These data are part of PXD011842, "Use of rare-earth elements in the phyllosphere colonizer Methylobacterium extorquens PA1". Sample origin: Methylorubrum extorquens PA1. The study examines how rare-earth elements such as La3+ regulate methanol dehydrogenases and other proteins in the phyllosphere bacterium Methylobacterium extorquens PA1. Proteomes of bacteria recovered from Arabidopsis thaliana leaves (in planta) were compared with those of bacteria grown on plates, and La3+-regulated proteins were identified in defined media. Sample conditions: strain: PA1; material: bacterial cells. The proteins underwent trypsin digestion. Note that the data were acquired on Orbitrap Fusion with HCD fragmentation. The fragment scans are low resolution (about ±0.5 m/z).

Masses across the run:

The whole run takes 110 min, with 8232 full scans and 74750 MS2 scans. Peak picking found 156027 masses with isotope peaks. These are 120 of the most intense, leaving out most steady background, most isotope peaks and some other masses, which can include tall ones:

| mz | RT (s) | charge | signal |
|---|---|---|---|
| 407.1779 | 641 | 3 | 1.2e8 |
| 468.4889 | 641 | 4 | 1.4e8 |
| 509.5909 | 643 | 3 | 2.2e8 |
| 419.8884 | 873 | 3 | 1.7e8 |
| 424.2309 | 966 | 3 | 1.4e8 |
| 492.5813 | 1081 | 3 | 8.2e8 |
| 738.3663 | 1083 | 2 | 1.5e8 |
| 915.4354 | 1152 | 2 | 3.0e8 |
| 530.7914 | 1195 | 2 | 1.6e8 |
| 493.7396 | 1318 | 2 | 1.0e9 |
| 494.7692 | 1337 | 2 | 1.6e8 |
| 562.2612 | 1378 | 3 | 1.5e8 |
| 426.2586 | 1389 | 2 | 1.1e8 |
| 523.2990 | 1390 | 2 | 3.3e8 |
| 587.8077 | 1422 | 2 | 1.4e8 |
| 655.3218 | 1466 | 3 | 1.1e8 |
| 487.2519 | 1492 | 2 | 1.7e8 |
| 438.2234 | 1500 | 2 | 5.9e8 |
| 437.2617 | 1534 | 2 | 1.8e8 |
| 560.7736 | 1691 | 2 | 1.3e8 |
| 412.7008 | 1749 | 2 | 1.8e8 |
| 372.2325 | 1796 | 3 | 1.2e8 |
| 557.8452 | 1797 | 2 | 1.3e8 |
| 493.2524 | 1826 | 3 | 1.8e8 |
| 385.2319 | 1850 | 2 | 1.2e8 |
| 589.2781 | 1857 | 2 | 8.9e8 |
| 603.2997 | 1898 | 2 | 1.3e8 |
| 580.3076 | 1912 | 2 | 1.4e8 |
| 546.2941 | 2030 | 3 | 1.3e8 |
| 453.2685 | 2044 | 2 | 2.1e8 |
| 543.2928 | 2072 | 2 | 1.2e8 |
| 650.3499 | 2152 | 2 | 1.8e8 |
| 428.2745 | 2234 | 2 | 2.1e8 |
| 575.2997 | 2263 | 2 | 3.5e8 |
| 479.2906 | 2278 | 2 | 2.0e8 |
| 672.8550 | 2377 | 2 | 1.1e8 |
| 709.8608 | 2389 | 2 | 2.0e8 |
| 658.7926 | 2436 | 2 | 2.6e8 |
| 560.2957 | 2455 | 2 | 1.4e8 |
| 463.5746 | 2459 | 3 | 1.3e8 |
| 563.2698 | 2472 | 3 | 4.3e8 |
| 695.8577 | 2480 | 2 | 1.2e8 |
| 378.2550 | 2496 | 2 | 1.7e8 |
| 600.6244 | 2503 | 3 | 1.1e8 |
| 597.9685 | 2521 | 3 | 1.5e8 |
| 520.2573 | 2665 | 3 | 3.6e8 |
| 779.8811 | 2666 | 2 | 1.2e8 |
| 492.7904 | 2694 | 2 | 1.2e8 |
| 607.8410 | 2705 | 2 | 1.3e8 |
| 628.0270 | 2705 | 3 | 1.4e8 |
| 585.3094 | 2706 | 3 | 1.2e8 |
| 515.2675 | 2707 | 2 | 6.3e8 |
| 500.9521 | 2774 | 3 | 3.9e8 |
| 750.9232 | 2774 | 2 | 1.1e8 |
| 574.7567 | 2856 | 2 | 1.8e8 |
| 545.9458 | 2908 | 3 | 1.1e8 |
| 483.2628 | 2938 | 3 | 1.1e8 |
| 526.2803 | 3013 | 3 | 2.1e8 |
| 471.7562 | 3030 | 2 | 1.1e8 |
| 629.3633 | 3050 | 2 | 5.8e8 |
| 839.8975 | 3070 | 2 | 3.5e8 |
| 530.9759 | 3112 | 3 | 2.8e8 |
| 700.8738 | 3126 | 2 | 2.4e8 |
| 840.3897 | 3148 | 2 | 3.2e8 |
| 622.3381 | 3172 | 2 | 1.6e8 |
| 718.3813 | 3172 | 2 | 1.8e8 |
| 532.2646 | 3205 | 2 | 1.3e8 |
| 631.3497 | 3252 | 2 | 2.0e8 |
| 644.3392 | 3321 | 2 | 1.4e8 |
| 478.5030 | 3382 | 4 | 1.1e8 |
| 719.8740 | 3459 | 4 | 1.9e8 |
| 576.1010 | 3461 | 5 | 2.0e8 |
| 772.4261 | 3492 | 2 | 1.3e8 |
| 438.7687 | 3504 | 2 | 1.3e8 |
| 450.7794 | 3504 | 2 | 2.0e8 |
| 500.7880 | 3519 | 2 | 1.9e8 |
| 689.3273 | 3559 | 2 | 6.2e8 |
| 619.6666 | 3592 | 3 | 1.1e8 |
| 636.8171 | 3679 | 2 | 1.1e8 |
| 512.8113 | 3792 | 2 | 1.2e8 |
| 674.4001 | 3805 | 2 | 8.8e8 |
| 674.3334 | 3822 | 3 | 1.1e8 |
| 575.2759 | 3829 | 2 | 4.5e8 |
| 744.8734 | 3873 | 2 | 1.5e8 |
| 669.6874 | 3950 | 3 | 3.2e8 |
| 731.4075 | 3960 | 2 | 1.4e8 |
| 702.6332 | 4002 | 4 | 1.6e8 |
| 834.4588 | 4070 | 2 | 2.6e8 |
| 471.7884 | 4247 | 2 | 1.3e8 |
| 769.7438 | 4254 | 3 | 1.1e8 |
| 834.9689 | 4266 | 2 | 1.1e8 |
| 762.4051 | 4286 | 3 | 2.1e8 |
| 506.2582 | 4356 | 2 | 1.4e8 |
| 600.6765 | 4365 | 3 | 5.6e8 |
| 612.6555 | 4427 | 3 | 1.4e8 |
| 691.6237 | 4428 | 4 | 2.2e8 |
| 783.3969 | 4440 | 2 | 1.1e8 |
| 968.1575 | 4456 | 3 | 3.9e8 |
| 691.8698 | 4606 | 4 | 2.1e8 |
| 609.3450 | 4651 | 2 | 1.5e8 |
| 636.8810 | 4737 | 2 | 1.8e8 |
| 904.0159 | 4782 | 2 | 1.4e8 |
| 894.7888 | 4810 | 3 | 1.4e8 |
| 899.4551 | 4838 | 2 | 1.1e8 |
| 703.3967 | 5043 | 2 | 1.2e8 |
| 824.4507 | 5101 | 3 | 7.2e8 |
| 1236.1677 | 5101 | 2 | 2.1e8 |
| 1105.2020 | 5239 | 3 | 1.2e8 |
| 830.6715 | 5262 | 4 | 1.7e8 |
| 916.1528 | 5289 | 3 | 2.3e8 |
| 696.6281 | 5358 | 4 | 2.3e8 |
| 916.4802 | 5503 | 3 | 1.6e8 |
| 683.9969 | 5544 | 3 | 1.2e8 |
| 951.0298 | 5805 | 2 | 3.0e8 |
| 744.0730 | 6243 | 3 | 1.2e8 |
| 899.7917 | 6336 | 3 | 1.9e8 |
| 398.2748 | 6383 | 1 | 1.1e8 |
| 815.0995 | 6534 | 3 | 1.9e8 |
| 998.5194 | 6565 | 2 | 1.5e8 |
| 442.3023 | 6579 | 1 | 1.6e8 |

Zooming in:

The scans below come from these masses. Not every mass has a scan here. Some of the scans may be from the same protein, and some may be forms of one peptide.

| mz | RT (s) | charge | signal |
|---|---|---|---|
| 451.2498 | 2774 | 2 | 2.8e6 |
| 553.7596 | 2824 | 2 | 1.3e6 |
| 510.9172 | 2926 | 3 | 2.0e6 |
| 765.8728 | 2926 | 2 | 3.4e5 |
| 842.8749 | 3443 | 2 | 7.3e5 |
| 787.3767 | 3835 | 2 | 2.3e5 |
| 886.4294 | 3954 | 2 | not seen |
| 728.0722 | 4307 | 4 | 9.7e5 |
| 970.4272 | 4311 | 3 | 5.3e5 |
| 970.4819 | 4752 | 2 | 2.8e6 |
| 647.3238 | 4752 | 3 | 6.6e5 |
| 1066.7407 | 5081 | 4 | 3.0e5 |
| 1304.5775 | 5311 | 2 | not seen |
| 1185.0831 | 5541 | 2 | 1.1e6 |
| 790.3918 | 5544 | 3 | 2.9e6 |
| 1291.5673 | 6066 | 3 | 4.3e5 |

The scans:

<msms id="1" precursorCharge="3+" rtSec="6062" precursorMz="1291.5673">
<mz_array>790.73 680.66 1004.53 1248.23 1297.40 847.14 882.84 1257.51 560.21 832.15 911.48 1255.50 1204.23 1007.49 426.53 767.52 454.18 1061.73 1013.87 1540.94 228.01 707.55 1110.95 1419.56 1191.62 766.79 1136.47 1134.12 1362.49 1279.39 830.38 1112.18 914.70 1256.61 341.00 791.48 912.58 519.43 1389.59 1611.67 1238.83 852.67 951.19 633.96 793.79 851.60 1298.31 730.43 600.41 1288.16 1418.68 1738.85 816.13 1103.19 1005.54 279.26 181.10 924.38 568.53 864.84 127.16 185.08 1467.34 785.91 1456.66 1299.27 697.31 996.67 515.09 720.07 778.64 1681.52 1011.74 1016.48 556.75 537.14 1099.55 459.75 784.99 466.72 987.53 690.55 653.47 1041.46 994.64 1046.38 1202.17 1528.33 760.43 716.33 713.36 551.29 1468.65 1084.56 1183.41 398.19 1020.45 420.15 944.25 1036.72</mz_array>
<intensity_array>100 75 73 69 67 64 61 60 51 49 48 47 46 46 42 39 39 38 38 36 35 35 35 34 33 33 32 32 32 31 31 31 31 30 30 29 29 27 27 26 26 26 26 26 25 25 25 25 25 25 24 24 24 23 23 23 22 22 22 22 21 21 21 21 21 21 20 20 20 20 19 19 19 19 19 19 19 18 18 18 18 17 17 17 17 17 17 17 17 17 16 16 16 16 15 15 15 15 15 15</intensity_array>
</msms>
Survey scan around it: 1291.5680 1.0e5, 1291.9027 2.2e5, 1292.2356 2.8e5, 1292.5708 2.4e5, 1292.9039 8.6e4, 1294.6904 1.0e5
Annotation: 551.29 y4 | 568.53 y9++ | 697.31 y11++ | 847.14 y14++ | 1061.73 y18++ | 1110.95 y19++ | 1204.23 y20++ | 832.15 y21+++ | 1297.40 y22++ | 1418.68 y24++ | 1467.34 y25-H2O++ | 454.18 b5-NH3 | 1020.45 b9-NH3 | 1362.49 b12-NH3 | 1046.38 b18-H2O++
Potential peptides:
  GNNNAYC(+57.02)QDNEVSWVDWGAIGEEERDLAEFTQR - 0.90
Source protein: Glycogen debranching enzyme (glgX, A0A1S1P9I3, Methylorubrum extorquens)

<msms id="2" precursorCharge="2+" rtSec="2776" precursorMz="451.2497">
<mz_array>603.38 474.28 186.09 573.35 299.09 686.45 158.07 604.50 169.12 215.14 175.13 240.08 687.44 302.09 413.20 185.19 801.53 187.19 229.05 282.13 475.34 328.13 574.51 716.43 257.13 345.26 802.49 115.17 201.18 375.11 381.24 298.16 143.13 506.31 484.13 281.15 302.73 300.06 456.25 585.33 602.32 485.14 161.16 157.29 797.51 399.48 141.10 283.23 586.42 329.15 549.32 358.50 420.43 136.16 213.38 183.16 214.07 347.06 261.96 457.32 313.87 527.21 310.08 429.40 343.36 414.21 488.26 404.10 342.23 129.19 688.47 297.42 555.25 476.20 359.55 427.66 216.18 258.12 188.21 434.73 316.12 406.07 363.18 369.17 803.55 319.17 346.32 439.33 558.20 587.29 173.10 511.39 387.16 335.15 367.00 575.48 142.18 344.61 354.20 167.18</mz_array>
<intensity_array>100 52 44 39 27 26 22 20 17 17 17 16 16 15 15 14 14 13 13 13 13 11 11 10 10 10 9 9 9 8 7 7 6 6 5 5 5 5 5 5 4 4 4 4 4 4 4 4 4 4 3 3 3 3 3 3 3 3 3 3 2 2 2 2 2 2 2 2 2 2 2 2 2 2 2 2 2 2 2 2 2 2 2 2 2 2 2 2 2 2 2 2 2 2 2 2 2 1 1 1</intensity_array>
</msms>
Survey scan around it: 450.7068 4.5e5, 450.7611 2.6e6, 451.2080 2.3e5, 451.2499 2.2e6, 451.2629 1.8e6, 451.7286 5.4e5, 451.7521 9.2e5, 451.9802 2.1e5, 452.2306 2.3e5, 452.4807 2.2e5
Annotation: 175.13 y1 | 506.31 y4 | 603.38 y5 | 302.09 y5++ | 716.43 y6 | 186.09 b2 | 299.09 b3 | 527.21 b5 | 488.26 y4-H2O | 585.33 y5-H2O | 169.12 b2-NH3 | 281.15 b3-H2O | 282.13 b3-NH3 | 158.07 a2 or y1-NH3 | 604.50 y5 M+1
Potential peptides:
  NALPMLSR - 0.99
Source protein: Glycogen debranching enzyme (glgX, A0A1S1P9I3, Methylorubrum extorquens)

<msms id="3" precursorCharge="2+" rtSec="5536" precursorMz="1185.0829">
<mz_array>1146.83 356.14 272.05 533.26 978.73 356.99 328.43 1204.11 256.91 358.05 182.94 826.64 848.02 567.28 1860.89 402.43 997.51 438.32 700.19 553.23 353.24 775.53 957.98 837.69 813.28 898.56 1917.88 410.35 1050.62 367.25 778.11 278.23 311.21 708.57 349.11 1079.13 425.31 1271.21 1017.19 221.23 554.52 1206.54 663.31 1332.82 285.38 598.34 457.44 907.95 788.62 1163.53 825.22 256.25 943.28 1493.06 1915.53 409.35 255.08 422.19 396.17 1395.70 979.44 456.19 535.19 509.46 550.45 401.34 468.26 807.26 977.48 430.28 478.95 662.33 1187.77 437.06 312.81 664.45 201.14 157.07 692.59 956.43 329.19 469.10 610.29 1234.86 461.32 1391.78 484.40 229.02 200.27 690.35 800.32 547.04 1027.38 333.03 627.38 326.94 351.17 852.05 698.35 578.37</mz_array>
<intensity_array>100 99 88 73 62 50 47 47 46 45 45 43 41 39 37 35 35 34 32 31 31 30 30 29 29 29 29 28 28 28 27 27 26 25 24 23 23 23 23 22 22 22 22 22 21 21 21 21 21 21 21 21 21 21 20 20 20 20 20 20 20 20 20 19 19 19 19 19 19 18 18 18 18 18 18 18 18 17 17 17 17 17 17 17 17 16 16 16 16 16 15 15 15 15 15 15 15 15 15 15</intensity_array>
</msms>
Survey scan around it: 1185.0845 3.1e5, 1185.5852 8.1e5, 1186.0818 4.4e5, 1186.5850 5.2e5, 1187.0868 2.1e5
Annotation: 272.05 y2 | 533.26 y4 | 662.33 y5 | 775.53 y6 | 977.48 y8 | 1391.78 y12 | 957.98 y18++ | 256.91 b3 | 356.14 b4 | 708.57 b8 | 978.73 b11 | 157.07 y1-H2O | 255.08 y2-NH3 | 438.32 b5-NH3 | 690.35 b8-H2O | 229.02 a3 | 484.40 a6
Potential peptides:
  GAQVVGPVGNVDDALAMIETC(+57.02)PR - 0.90
Source protein: Response regulator (BK022_14300, A0A1S1P890, Methylorubrum extorquens)

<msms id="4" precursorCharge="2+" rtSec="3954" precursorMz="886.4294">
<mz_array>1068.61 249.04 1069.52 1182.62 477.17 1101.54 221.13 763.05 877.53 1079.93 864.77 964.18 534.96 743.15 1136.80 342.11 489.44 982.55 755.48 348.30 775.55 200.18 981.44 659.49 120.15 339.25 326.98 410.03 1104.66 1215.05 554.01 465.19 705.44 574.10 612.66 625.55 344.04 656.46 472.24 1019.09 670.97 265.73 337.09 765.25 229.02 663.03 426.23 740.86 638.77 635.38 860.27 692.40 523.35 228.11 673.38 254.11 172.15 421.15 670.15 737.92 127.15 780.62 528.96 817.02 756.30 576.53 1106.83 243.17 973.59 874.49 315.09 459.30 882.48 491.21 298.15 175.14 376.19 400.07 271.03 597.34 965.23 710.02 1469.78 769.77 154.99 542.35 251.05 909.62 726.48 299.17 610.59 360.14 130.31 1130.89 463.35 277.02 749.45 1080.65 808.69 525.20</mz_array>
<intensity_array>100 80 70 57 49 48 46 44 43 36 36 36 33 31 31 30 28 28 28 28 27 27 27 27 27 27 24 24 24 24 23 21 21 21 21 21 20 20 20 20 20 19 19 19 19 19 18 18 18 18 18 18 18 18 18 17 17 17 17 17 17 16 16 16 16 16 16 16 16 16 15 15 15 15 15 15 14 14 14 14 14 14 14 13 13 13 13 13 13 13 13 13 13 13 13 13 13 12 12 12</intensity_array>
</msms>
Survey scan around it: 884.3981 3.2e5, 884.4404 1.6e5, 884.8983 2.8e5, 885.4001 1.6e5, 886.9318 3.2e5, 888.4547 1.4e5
Annotation: 175.14 y1 | 597.34 y5 | 755.48 y7 | 1068.61 y10 | 534.96 y10++ | 1182.62 y11 | 249.04 b2 | 348.30 b3 | 477.17 b4 | 459.30 b4-H2O | 221.13 a2 | 877.53 parent-H2O++ | 120.15 immonium F | 756.30 y7 M+1 | 1069.52 y10 M+1
Potential peptides:
  TFVELNPTDASTSSFR - 0.99
Source protein: Hint domain-containing protein (KEC54_06700, A0AAX3WLG9, Methylorubrum extorquens)

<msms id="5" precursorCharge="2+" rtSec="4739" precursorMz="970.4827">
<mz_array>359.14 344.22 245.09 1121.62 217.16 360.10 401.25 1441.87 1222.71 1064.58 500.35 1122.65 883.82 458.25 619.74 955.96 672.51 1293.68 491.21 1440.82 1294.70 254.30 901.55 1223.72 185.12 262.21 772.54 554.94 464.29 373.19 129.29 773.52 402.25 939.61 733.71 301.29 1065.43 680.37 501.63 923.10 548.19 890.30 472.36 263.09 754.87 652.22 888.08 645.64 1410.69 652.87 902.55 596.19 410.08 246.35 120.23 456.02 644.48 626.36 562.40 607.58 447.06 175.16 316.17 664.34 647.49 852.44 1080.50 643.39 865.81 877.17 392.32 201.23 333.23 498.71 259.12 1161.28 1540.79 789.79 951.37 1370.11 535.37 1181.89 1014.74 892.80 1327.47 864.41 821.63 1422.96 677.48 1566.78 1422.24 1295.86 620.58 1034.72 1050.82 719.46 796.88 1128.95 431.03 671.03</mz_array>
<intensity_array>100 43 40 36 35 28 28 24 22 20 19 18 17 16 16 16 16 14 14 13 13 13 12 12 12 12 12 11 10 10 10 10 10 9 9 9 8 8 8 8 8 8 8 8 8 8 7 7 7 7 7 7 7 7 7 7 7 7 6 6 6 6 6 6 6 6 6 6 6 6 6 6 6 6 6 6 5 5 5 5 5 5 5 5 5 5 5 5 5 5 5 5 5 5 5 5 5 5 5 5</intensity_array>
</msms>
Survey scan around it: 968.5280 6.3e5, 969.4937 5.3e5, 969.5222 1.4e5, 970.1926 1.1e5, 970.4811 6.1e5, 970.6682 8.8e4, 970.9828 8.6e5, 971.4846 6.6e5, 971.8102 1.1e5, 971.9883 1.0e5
Annotation: 175.16 y1 | 262.21 y2 | 359.14 y3 | 458.25 y4 | 643.39 y6 | 772.54 y7 | 901.55 y8 | 1064.58 y9 | 1121.62 y10 | 1222.71 y11 | 1293.68 y12 | 1440.82 y13 | 254.30 b3 | 401.25 b4 | 500.35 b5 | 626.36 y6-NH3 | 129.29 a2 | 472.36 a5 | 120.23 immonium F | 360.10 y3 M+1 | 402.25 b4 M+1 | 902.55 y8 M+1 | 1065.43 y9 M+1 | 1122.65 y10 M+1 | 1223.72 y11 M+1 | 1294.70 y12 M+1
Potential peptides:
  GVPFVFATGYEENAVPSR - 0.99
Source protein: Response regulator (BK022_14300, A0A1S1P890, Methylorubrum extorquens)

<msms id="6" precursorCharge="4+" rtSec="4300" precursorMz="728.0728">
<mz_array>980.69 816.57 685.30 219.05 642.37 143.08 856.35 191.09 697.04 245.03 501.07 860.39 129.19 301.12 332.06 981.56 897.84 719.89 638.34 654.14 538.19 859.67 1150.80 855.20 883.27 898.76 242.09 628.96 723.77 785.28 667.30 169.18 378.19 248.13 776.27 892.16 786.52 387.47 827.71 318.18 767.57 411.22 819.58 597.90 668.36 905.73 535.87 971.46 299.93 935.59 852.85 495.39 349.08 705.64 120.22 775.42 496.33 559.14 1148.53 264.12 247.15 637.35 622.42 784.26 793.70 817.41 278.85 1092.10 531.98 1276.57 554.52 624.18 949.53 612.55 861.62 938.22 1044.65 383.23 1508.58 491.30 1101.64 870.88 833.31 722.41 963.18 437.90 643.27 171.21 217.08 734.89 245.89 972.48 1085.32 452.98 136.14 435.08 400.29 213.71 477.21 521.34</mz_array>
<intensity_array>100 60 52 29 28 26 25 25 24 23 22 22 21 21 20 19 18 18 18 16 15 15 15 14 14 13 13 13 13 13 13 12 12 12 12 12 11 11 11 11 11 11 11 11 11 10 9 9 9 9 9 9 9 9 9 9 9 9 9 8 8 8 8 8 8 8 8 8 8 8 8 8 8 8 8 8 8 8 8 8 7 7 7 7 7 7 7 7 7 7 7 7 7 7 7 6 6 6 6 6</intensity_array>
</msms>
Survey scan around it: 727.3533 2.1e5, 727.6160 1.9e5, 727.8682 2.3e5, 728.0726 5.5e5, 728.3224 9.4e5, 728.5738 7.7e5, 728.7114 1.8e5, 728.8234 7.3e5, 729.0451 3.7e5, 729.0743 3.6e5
Annotation: 435.08 y3 | 637.35 y5 | 1276.57 y10 | 980.69 y16++ | 654.14 y16+++ | 1044.65 y17++ | 1150.80 y19++ | 767.57 y19+++ | 816.57 y20+++ | 860.39 y21+++ | 897.84 y22+++ | 219.05 b2 | 332.06 b3 | 638.34 b11++ | 1092.10 y18-H2O++ | 191.09 a2 | 723.77 parent-H2O++++ | 120.22 immonium F
Potential peptides:
  SMLMFVLKPVENEDEDEEHSDMER - 0.95
Source protein: Glycogen debranching enzyme (glgX, A0A1S1P9I3, Methylorubrum extorquens)

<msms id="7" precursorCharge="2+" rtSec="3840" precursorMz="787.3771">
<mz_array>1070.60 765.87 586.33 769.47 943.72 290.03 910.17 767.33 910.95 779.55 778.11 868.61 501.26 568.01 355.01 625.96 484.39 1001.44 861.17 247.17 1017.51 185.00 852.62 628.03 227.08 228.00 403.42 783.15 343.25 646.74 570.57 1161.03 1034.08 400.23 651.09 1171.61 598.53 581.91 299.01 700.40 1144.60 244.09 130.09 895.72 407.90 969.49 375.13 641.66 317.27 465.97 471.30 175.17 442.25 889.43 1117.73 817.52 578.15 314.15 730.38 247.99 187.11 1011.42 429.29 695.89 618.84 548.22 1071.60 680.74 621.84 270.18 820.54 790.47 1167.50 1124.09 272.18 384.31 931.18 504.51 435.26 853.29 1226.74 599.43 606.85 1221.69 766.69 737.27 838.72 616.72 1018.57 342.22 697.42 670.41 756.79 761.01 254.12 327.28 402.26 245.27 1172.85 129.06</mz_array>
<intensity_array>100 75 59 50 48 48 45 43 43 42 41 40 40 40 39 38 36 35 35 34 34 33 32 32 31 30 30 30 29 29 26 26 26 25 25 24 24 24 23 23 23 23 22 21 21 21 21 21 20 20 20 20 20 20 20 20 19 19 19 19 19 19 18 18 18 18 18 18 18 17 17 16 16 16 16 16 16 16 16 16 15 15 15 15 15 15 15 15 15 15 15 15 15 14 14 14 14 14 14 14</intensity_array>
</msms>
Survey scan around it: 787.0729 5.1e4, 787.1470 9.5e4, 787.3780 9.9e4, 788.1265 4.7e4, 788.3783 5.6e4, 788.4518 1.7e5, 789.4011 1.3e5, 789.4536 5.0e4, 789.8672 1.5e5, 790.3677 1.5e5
Annotation: 272.18 y2 | 343.25 y3 | 767.33 y6 | 384.31 y6++ | 868.61 y7 | 969.49 y8 | 1070.60 y9 | 1171.61 y10 | 586.33 y10++ | 290.03 b2 | 254.12 y2-H2O | 375.13 a3 | 175.17 y1 or b1 | 700.40 y12++ or b12++ | 778.11 parent-H2O++ | 1071.60 y9 M+1
Potential peptides:
  (+43.01)-MDLTTTTTHWAPR - 0.85
  anything else - 0.15
Source protein: DoxX family protein (TK0001_6022, A0A2N9AZ35, Methylorubrum extorquens)

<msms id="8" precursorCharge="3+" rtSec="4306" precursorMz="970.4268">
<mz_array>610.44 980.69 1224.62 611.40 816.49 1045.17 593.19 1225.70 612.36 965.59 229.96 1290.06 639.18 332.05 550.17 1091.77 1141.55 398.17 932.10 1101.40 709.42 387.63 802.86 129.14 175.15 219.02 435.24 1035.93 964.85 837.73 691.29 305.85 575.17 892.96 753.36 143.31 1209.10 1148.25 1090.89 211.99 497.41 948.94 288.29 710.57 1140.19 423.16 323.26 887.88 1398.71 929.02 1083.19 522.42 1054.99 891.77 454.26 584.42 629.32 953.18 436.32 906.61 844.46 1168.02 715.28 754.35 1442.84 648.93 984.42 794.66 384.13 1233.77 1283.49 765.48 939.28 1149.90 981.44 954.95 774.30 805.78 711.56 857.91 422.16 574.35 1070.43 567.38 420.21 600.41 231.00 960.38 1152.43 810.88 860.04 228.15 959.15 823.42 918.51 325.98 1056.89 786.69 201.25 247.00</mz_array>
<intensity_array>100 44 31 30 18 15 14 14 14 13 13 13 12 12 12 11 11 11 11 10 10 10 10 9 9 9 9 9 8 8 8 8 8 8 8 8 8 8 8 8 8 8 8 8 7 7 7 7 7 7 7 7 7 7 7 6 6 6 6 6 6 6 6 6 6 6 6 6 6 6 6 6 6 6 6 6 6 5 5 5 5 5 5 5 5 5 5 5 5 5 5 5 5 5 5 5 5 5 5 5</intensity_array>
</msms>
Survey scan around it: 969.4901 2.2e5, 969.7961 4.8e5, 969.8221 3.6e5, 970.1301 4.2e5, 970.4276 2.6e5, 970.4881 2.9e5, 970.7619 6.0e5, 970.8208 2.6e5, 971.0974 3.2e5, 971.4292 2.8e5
The same neutral mass as scan 6, in a different charge state and at about the same time. Shared peaks include scan 6's b2, b3, y3, y16++ and y20+++.
Annotation: 175.15 y1 | 435.24 y3 | 550.17 y4 | 774.30 y6 | 387.63 y6++ | 932.10 y15++ | 980.69 y16++ | 1101.40 y18++ | 816.49 y20+++ | 1290.06 y21++ | 219.02 b2 | 332.05 b3 | 610.44 b5 | 305.85 b5++ | 709.42 b6 | 1141.55 y19-H2O++ | 964.85 parent-H2O+++ | 611.40 b5 M+1
Potential peptides:
  SMLMFVLKPVENEDEDEEHSDMER - 0.99
Source protein: Glycogen debranching enzyme (glgX, A0A1S1P9I3, Methylorubrum extorquens)

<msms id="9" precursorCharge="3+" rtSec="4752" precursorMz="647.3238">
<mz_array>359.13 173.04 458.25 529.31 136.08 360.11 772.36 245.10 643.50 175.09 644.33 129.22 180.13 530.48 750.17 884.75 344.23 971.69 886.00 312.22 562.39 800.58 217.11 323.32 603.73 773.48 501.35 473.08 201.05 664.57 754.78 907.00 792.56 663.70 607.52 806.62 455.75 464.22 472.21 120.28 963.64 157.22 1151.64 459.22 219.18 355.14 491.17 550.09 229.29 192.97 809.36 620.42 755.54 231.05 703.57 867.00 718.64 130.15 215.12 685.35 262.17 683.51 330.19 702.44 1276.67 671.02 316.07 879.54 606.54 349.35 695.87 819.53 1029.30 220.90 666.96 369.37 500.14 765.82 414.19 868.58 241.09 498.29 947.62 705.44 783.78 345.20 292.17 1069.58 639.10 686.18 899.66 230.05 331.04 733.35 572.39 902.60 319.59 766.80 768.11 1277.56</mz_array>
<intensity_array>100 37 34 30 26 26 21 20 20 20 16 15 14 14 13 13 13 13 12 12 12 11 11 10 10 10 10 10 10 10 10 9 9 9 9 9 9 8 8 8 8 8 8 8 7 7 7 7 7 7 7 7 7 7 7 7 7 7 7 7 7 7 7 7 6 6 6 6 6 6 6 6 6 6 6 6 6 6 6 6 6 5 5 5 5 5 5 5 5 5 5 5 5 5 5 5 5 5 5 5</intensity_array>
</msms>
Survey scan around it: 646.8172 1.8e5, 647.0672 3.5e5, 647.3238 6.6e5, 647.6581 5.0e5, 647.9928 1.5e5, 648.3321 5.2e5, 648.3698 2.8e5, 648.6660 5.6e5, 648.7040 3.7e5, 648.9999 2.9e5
Same neutral mass as scan 5, in a different charge state and at about the same time. Shared peaks include that scan's y1, y2, y3, y4 and y7.
Annotation: 175.09 y1 | 262.17 y2 | 359.13 y3 | 180.13 y3++ | 458.25 y4 | 529.31 y5 | 772.36 y7 | 201.05 b4++ | 819.53 b8 | 245.10 y2-NH3 | 136.08 immonium Y | 360.11 y3 M+1 | 459.22 y4 M+1 | 530.48 y5 M+1 | 773.48 y7 M+1
Potential peptides:
  GVPFVFATGYEENAVPSR - 0.99
Source protein: Response regulator (BK022_14300, A0A1S1P890, Methylorubrum extorquens)

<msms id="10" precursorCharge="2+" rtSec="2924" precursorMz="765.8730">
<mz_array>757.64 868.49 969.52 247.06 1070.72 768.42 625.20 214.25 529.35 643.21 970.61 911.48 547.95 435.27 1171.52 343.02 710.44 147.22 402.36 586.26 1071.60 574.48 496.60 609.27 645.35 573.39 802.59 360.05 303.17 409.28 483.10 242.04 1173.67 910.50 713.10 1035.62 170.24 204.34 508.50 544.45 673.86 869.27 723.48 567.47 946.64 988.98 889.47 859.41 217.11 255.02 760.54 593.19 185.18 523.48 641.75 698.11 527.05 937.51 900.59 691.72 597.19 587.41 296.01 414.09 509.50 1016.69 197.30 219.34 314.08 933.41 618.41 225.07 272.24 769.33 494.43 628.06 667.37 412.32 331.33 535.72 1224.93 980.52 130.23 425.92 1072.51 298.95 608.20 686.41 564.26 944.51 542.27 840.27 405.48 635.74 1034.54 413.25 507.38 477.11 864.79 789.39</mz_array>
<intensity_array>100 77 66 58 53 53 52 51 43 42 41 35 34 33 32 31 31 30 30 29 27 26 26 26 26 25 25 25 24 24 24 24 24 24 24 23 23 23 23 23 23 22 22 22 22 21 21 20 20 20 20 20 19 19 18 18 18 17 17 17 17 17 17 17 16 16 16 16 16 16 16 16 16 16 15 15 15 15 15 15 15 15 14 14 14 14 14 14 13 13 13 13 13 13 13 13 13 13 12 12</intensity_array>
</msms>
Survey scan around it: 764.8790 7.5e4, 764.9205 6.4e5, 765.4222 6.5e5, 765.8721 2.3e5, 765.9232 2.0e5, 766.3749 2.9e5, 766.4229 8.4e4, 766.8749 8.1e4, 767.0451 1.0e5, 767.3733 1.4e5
Relative to scan 7, the neutral mass is about 43.01 Da lighter. The peaks in common include scan 7's y2, y7, y8, y9 and y10. Moved by the same mass: scan 7's b2 to 247.06.
Annotation: 272.24 y2 | 529.35 y4 | 868.49 y7 | 969.52 y8 | 1070.72 y9 | 1171.52 y10 | 643.21 y11++ | 247.06 b2 | 360.05 b3 | 645.35 b6-H2O | 970.61 y8 M+1 | 1071.60 y9 M+1
Potential peptides:
  MDLTTTTTHWAPR - 0.99
Source protein: DoxX family protein (TK0001_6022, A0A2N9AZ35, Methylorubrum extorquens)

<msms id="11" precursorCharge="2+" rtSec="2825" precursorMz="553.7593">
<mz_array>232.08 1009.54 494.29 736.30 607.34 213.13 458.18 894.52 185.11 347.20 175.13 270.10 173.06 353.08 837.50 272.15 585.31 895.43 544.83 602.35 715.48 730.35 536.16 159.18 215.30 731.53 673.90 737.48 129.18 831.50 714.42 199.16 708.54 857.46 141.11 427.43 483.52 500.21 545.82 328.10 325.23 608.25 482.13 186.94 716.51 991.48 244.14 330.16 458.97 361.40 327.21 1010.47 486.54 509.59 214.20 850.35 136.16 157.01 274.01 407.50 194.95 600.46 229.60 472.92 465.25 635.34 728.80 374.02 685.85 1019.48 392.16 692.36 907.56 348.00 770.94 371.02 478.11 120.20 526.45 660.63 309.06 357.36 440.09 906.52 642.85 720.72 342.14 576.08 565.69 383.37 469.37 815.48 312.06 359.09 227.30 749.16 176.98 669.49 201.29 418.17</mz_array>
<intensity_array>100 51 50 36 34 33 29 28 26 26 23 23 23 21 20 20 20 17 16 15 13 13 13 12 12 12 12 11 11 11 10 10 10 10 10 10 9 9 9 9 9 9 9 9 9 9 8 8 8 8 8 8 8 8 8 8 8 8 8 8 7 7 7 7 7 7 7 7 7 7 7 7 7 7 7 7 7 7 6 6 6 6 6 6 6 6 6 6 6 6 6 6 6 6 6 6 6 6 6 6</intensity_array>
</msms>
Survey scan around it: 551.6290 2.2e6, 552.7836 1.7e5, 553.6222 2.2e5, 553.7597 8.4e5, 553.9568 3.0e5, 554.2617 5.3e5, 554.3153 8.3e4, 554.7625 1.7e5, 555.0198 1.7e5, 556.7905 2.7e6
Annotation: 175.13 y1 | 232.08 y2 | 347.20 y3 | 494.29 y4 | 607.34 y5 | 736.30 y6 | 837.50 y7 | 894.52 y8 | 1009.54 y9 | 213.13 b2 | 270.10 b3 | 500.21 b5 | 330.16 y3-NH3 | 991.48 y9-H2O | 353.08 b4-H2O | 482.13 b5-H2O | 857.46 b8-H2O | 185.11 a2 | 585.31 a6 | 544.83 parent-H2O++ | 120.20 immonium F | 608.25 y5 M+1 | 737.48 y6 M+1 | 895.43 y8 M+1 | 1010.47 y9 M+1
Potential peptides:
  PDGTELFN(+0.98)GR - 0.99
Source protein: Response regulator (BK022_14300, A0A1S1P890, Methylorubrum extorquens)

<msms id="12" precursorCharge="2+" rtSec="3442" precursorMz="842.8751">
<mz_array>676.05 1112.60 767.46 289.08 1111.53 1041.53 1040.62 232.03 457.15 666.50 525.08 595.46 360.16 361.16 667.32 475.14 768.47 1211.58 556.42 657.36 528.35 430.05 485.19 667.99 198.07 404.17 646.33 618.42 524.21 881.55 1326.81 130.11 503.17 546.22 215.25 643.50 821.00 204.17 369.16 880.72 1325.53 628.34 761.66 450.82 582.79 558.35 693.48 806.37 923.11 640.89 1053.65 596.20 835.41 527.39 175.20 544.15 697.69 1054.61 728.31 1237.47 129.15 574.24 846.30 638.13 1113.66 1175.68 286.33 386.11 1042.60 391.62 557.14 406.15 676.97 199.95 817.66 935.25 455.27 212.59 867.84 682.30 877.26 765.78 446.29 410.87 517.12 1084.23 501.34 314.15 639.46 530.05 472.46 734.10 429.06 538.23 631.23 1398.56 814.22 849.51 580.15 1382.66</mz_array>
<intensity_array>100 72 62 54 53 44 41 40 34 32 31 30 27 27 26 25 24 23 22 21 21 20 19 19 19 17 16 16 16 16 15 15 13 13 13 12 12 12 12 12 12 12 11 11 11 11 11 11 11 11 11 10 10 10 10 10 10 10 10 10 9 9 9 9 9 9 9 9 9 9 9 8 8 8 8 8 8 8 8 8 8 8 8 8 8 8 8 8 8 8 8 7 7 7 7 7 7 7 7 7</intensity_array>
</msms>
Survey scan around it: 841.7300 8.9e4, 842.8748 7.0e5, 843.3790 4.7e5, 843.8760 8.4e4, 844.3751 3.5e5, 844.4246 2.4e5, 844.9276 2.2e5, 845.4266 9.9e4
Annotation: 175.20 y1 | 361.16 y3 | 524.21 y4 | 595.46 y5 | 666.50 y6 | 767.46 y7 | 1040.62 y9 | 1111.53 y10 | 1325.53 y12 | 289.08 b3 | 360.16 b4 | 475.14 b5 | 574.24 b6 | 457.15 b5-H2O | 204.17 a2 | 546.22 a6 | 232.03 b2 or y2 | 556.42 y10++ or b6-H2O | 768.47 y7 M+1
Potential peptides:
  AC(+57.02)GADVAC(+57.02)LTAAYEGR - 0.99
Source protein: Lysozyme inhibitor LprI-like N-terminal domain-containing protein (KEC54_08655, A0A2N9AUT8, Methylorubrum extorquens)

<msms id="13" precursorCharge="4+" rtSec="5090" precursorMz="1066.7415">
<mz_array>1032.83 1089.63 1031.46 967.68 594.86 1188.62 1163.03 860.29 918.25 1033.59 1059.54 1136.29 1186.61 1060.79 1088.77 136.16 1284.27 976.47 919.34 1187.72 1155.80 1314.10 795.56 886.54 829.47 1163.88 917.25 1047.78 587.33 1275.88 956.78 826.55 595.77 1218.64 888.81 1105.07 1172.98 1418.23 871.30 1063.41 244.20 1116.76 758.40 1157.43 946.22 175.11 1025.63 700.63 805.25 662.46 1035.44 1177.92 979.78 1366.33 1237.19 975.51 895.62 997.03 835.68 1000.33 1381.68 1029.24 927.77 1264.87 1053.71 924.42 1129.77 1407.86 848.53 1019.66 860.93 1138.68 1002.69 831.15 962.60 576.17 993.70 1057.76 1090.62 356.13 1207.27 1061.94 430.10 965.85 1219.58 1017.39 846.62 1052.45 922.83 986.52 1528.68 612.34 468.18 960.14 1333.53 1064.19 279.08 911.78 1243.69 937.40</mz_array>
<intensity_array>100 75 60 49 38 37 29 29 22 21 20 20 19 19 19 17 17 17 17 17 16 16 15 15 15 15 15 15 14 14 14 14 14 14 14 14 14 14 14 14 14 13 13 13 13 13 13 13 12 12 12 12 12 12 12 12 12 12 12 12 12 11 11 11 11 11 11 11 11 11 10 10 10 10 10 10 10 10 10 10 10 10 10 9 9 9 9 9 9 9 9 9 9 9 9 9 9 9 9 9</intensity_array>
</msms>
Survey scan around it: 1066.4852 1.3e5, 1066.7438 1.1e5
Annotation: 175.11 y1 | 662.46 y6 | 848.53 y7 | 962.60 y8 | 1188.62 y10 | 594.86 y10++ | 1053.71 y19++ | 967.68 b9 | 1528.68 b14 | 886.54 b16++ | 986.52 b18++ | 1136.29 b20++ | 1186.61 b21++ | 1314.10 b24++ | 997.03 y18++ or b27+++ | 136.16 immonium Y
Potential peptides:
  GRFVTGAYDEEFGVKDVTWLTPTGTEMSPENWNDGNSR selected as M+1 - 0.90
Source protein: Glycogen debranching enzyme (glgX, A0A1S1P9I3, Methylorubrum extorquens)

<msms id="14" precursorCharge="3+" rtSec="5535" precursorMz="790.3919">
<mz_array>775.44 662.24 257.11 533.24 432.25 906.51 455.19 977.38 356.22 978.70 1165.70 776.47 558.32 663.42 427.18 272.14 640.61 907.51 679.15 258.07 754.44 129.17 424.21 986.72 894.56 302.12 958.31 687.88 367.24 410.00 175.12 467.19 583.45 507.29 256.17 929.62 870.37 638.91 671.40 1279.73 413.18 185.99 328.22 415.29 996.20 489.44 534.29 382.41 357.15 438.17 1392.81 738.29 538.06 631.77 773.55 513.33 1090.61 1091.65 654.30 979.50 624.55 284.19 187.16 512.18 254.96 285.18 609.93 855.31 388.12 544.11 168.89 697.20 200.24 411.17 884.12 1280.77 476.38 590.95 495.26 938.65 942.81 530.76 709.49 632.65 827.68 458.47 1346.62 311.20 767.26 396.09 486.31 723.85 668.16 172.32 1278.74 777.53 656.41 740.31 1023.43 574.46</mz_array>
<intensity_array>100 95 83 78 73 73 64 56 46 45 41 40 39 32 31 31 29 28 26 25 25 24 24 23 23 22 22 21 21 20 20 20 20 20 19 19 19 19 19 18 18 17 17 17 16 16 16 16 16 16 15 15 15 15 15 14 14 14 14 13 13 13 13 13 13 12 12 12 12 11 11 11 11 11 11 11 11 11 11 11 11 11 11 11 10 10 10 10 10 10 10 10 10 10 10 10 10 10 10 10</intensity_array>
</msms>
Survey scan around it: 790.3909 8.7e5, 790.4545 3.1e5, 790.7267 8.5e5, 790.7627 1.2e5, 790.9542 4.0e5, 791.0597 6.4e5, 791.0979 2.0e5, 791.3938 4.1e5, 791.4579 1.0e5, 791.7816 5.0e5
Same neutral mass as scan 3, at another charge and at about the same time. Shared peaks include that scan's b4, b11, y2, y4, y5, y6, y8 and y18++.
Annotation: 175.12 y1 | 272.14 y2 | 432.25 y3 | 533.24 y4 | 662.24 y5 | 775.44 y6 | 906.51 y7 | 977.38 y8 | 1090.61 y9 | 638.91 y11++ | 929.62 y17++ | 958.31 y18++ | 129.17 b2 | 257.11 b3 | 356.22 b4 | 455.19 b5 | 512.18 b6 | 978.70 b11 | 1279.73 b14 | 640.61 b14++ | 1392.81 b15 | 697.20 b15++ | 495.26 b6-NH3 | 357.15 b4 M+1 | 534.29 y4 M+1 | 663.42 y5 M+1 | 776.47 y6 M+1 | 907.51 y7 M+1 | 979.50 b11 M+1 | 1280.77 b14 M+1
Potential peptides:
  GAQVVGPVGNVDDALAMIETC(+57.02)PR - 0.99
Source protein: Response regulator (BK022_14300, A0A1S1P890, Methylorubrum extorquens)

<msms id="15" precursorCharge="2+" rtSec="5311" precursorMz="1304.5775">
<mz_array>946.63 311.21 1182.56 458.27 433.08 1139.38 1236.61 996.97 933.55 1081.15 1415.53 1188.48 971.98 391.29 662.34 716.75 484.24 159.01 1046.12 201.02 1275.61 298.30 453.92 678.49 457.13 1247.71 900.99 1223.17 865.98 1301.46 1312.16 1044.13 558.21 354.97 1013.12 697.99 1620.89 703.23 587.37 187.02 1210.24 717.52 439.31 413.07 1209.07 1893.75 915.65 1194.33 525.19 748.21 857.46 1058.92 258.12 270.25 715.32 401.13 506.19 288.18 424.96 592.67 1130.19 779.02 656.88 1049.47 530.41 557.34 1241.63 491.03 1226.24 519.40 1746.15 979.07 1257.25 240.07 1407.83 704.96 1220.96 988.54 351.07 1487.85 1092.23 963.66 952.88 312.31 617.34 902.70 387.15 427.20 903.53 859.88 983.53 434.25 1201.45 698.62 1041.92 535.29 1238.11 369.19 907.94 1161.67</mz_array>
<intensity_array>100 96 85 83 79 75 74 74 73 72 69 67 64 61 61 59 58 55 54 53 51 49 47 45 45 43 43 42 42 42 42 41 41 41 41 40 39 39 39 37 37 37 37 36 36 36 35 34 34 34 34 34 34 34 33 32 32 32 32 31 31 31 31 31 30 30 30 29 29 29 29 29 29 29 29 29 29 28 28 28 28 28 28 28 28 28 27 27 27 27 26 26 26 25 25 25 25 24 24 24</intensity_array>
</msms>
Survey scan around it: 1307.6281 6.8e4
Annotation: 433.08 y4 | 662.34 y6 | 1188.48 y10 | 1275.61 y11 | 946.63 y17++ | 996.97 y18++ | 1201.45 b11 | 484.24 b4-H2O | 698.62 b6-H2O | 187.02 a2 | 288.18 a3 | 159.01 immonium W | 434.25 y4 M+1
Potential peptides:
  DVTWLTPTGTEMSPENWNDGNSR selected as M+1 - 0.85
  anything else - 0.15
Source protein: Glycogen debranching enzyme (glgX, A0A1S1P9I3, Methylorubrum extorquens)

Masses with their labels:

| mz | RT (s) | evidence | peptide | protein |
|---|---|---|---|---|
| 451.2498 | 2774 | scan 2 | NALPMLSR | glgX |
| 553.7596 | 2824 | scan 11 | PDGTELFN(+0.98)GR | Response regulator (A0A1S1P890) |
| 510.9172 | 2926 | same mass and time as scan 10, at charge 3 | MDLTTTTTHWAPR | DoxX family protein (A0A2N9AZ35) |
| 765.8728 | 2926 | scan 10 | MDLTTTTTHWAPR | DoxX family protein (A0A2N9AZ35) |
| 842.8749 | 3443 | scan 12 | AC(+57.02)GADVAC(+57.02)LTAAYEGR | Lysozyme inhibitor LprI-like N-terminal domain-containing protein (A0A2N9AUT8) |
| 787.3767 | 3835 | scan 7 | (+43.01)-MDLTTTTTHWAPR | DoxX family protein (A0A2N9AZ35) |
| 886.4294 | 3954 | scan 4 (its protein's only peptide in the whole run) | TFVELNPTDASTSSFR | Hint domain-containing protein (A0AAX3WLG9) (rests on one peptide) |
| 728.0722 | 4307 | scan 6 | SMLMFVLKPVENEDEDEEHSDMER | glgX |
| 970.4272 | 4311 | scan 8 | SMLMFVLKPVENEDEDEEHSDMER | glgX |
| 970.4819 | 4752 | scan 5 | GVPFVFATGYEENAVPSR | Response regulator (A0A1S1P890) |
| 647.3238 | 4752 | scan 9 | GVPFVFATGYEENAVPSR | Response regulator (A0A1S1P890) |
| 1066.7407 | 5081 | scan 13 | GRFVTGAYDEEFGVKDVTWLTPTGTEMSPENWNDGNSR selected as M+1 | glgX |
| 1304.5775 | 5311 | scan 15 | DVTWLTPTGTEMSPENWNDGNSR selected as M+1 | glgX |
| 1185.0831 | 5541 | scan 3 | GAQVVGPVGNVDDALAMIETC(+57.02)PR | Response regulator (A0A1S1P890) |
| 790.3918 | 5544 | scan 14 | GAQVVGPVGNVDDALAMIETC(+57.02)PR | Response regulator (A0A1S1P890) |
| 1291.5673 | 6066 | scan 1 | GNNNAYC(+57.02)QDNEVSWVDWGAIGEEERDLAEFTQR | glgX |

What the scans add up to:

- Scans 1, 2, 6, 8, 13 and 15: 5 peptides of Glycogen debranching enzyme (glgX, A0A1S1P9I3, Methylorubrum extorquens). These scans cover residues 550-582, 588-633 and 710-733 of its 758 residues.
- Scans 3, 5, 9, 11 and 14: 3 peptides of Response regulator (BK022_14300, A0A1S1P890, Methylorubrum extorquens). These scans cover residues 2-11, 34-56 and 82-99 of its 126 residues.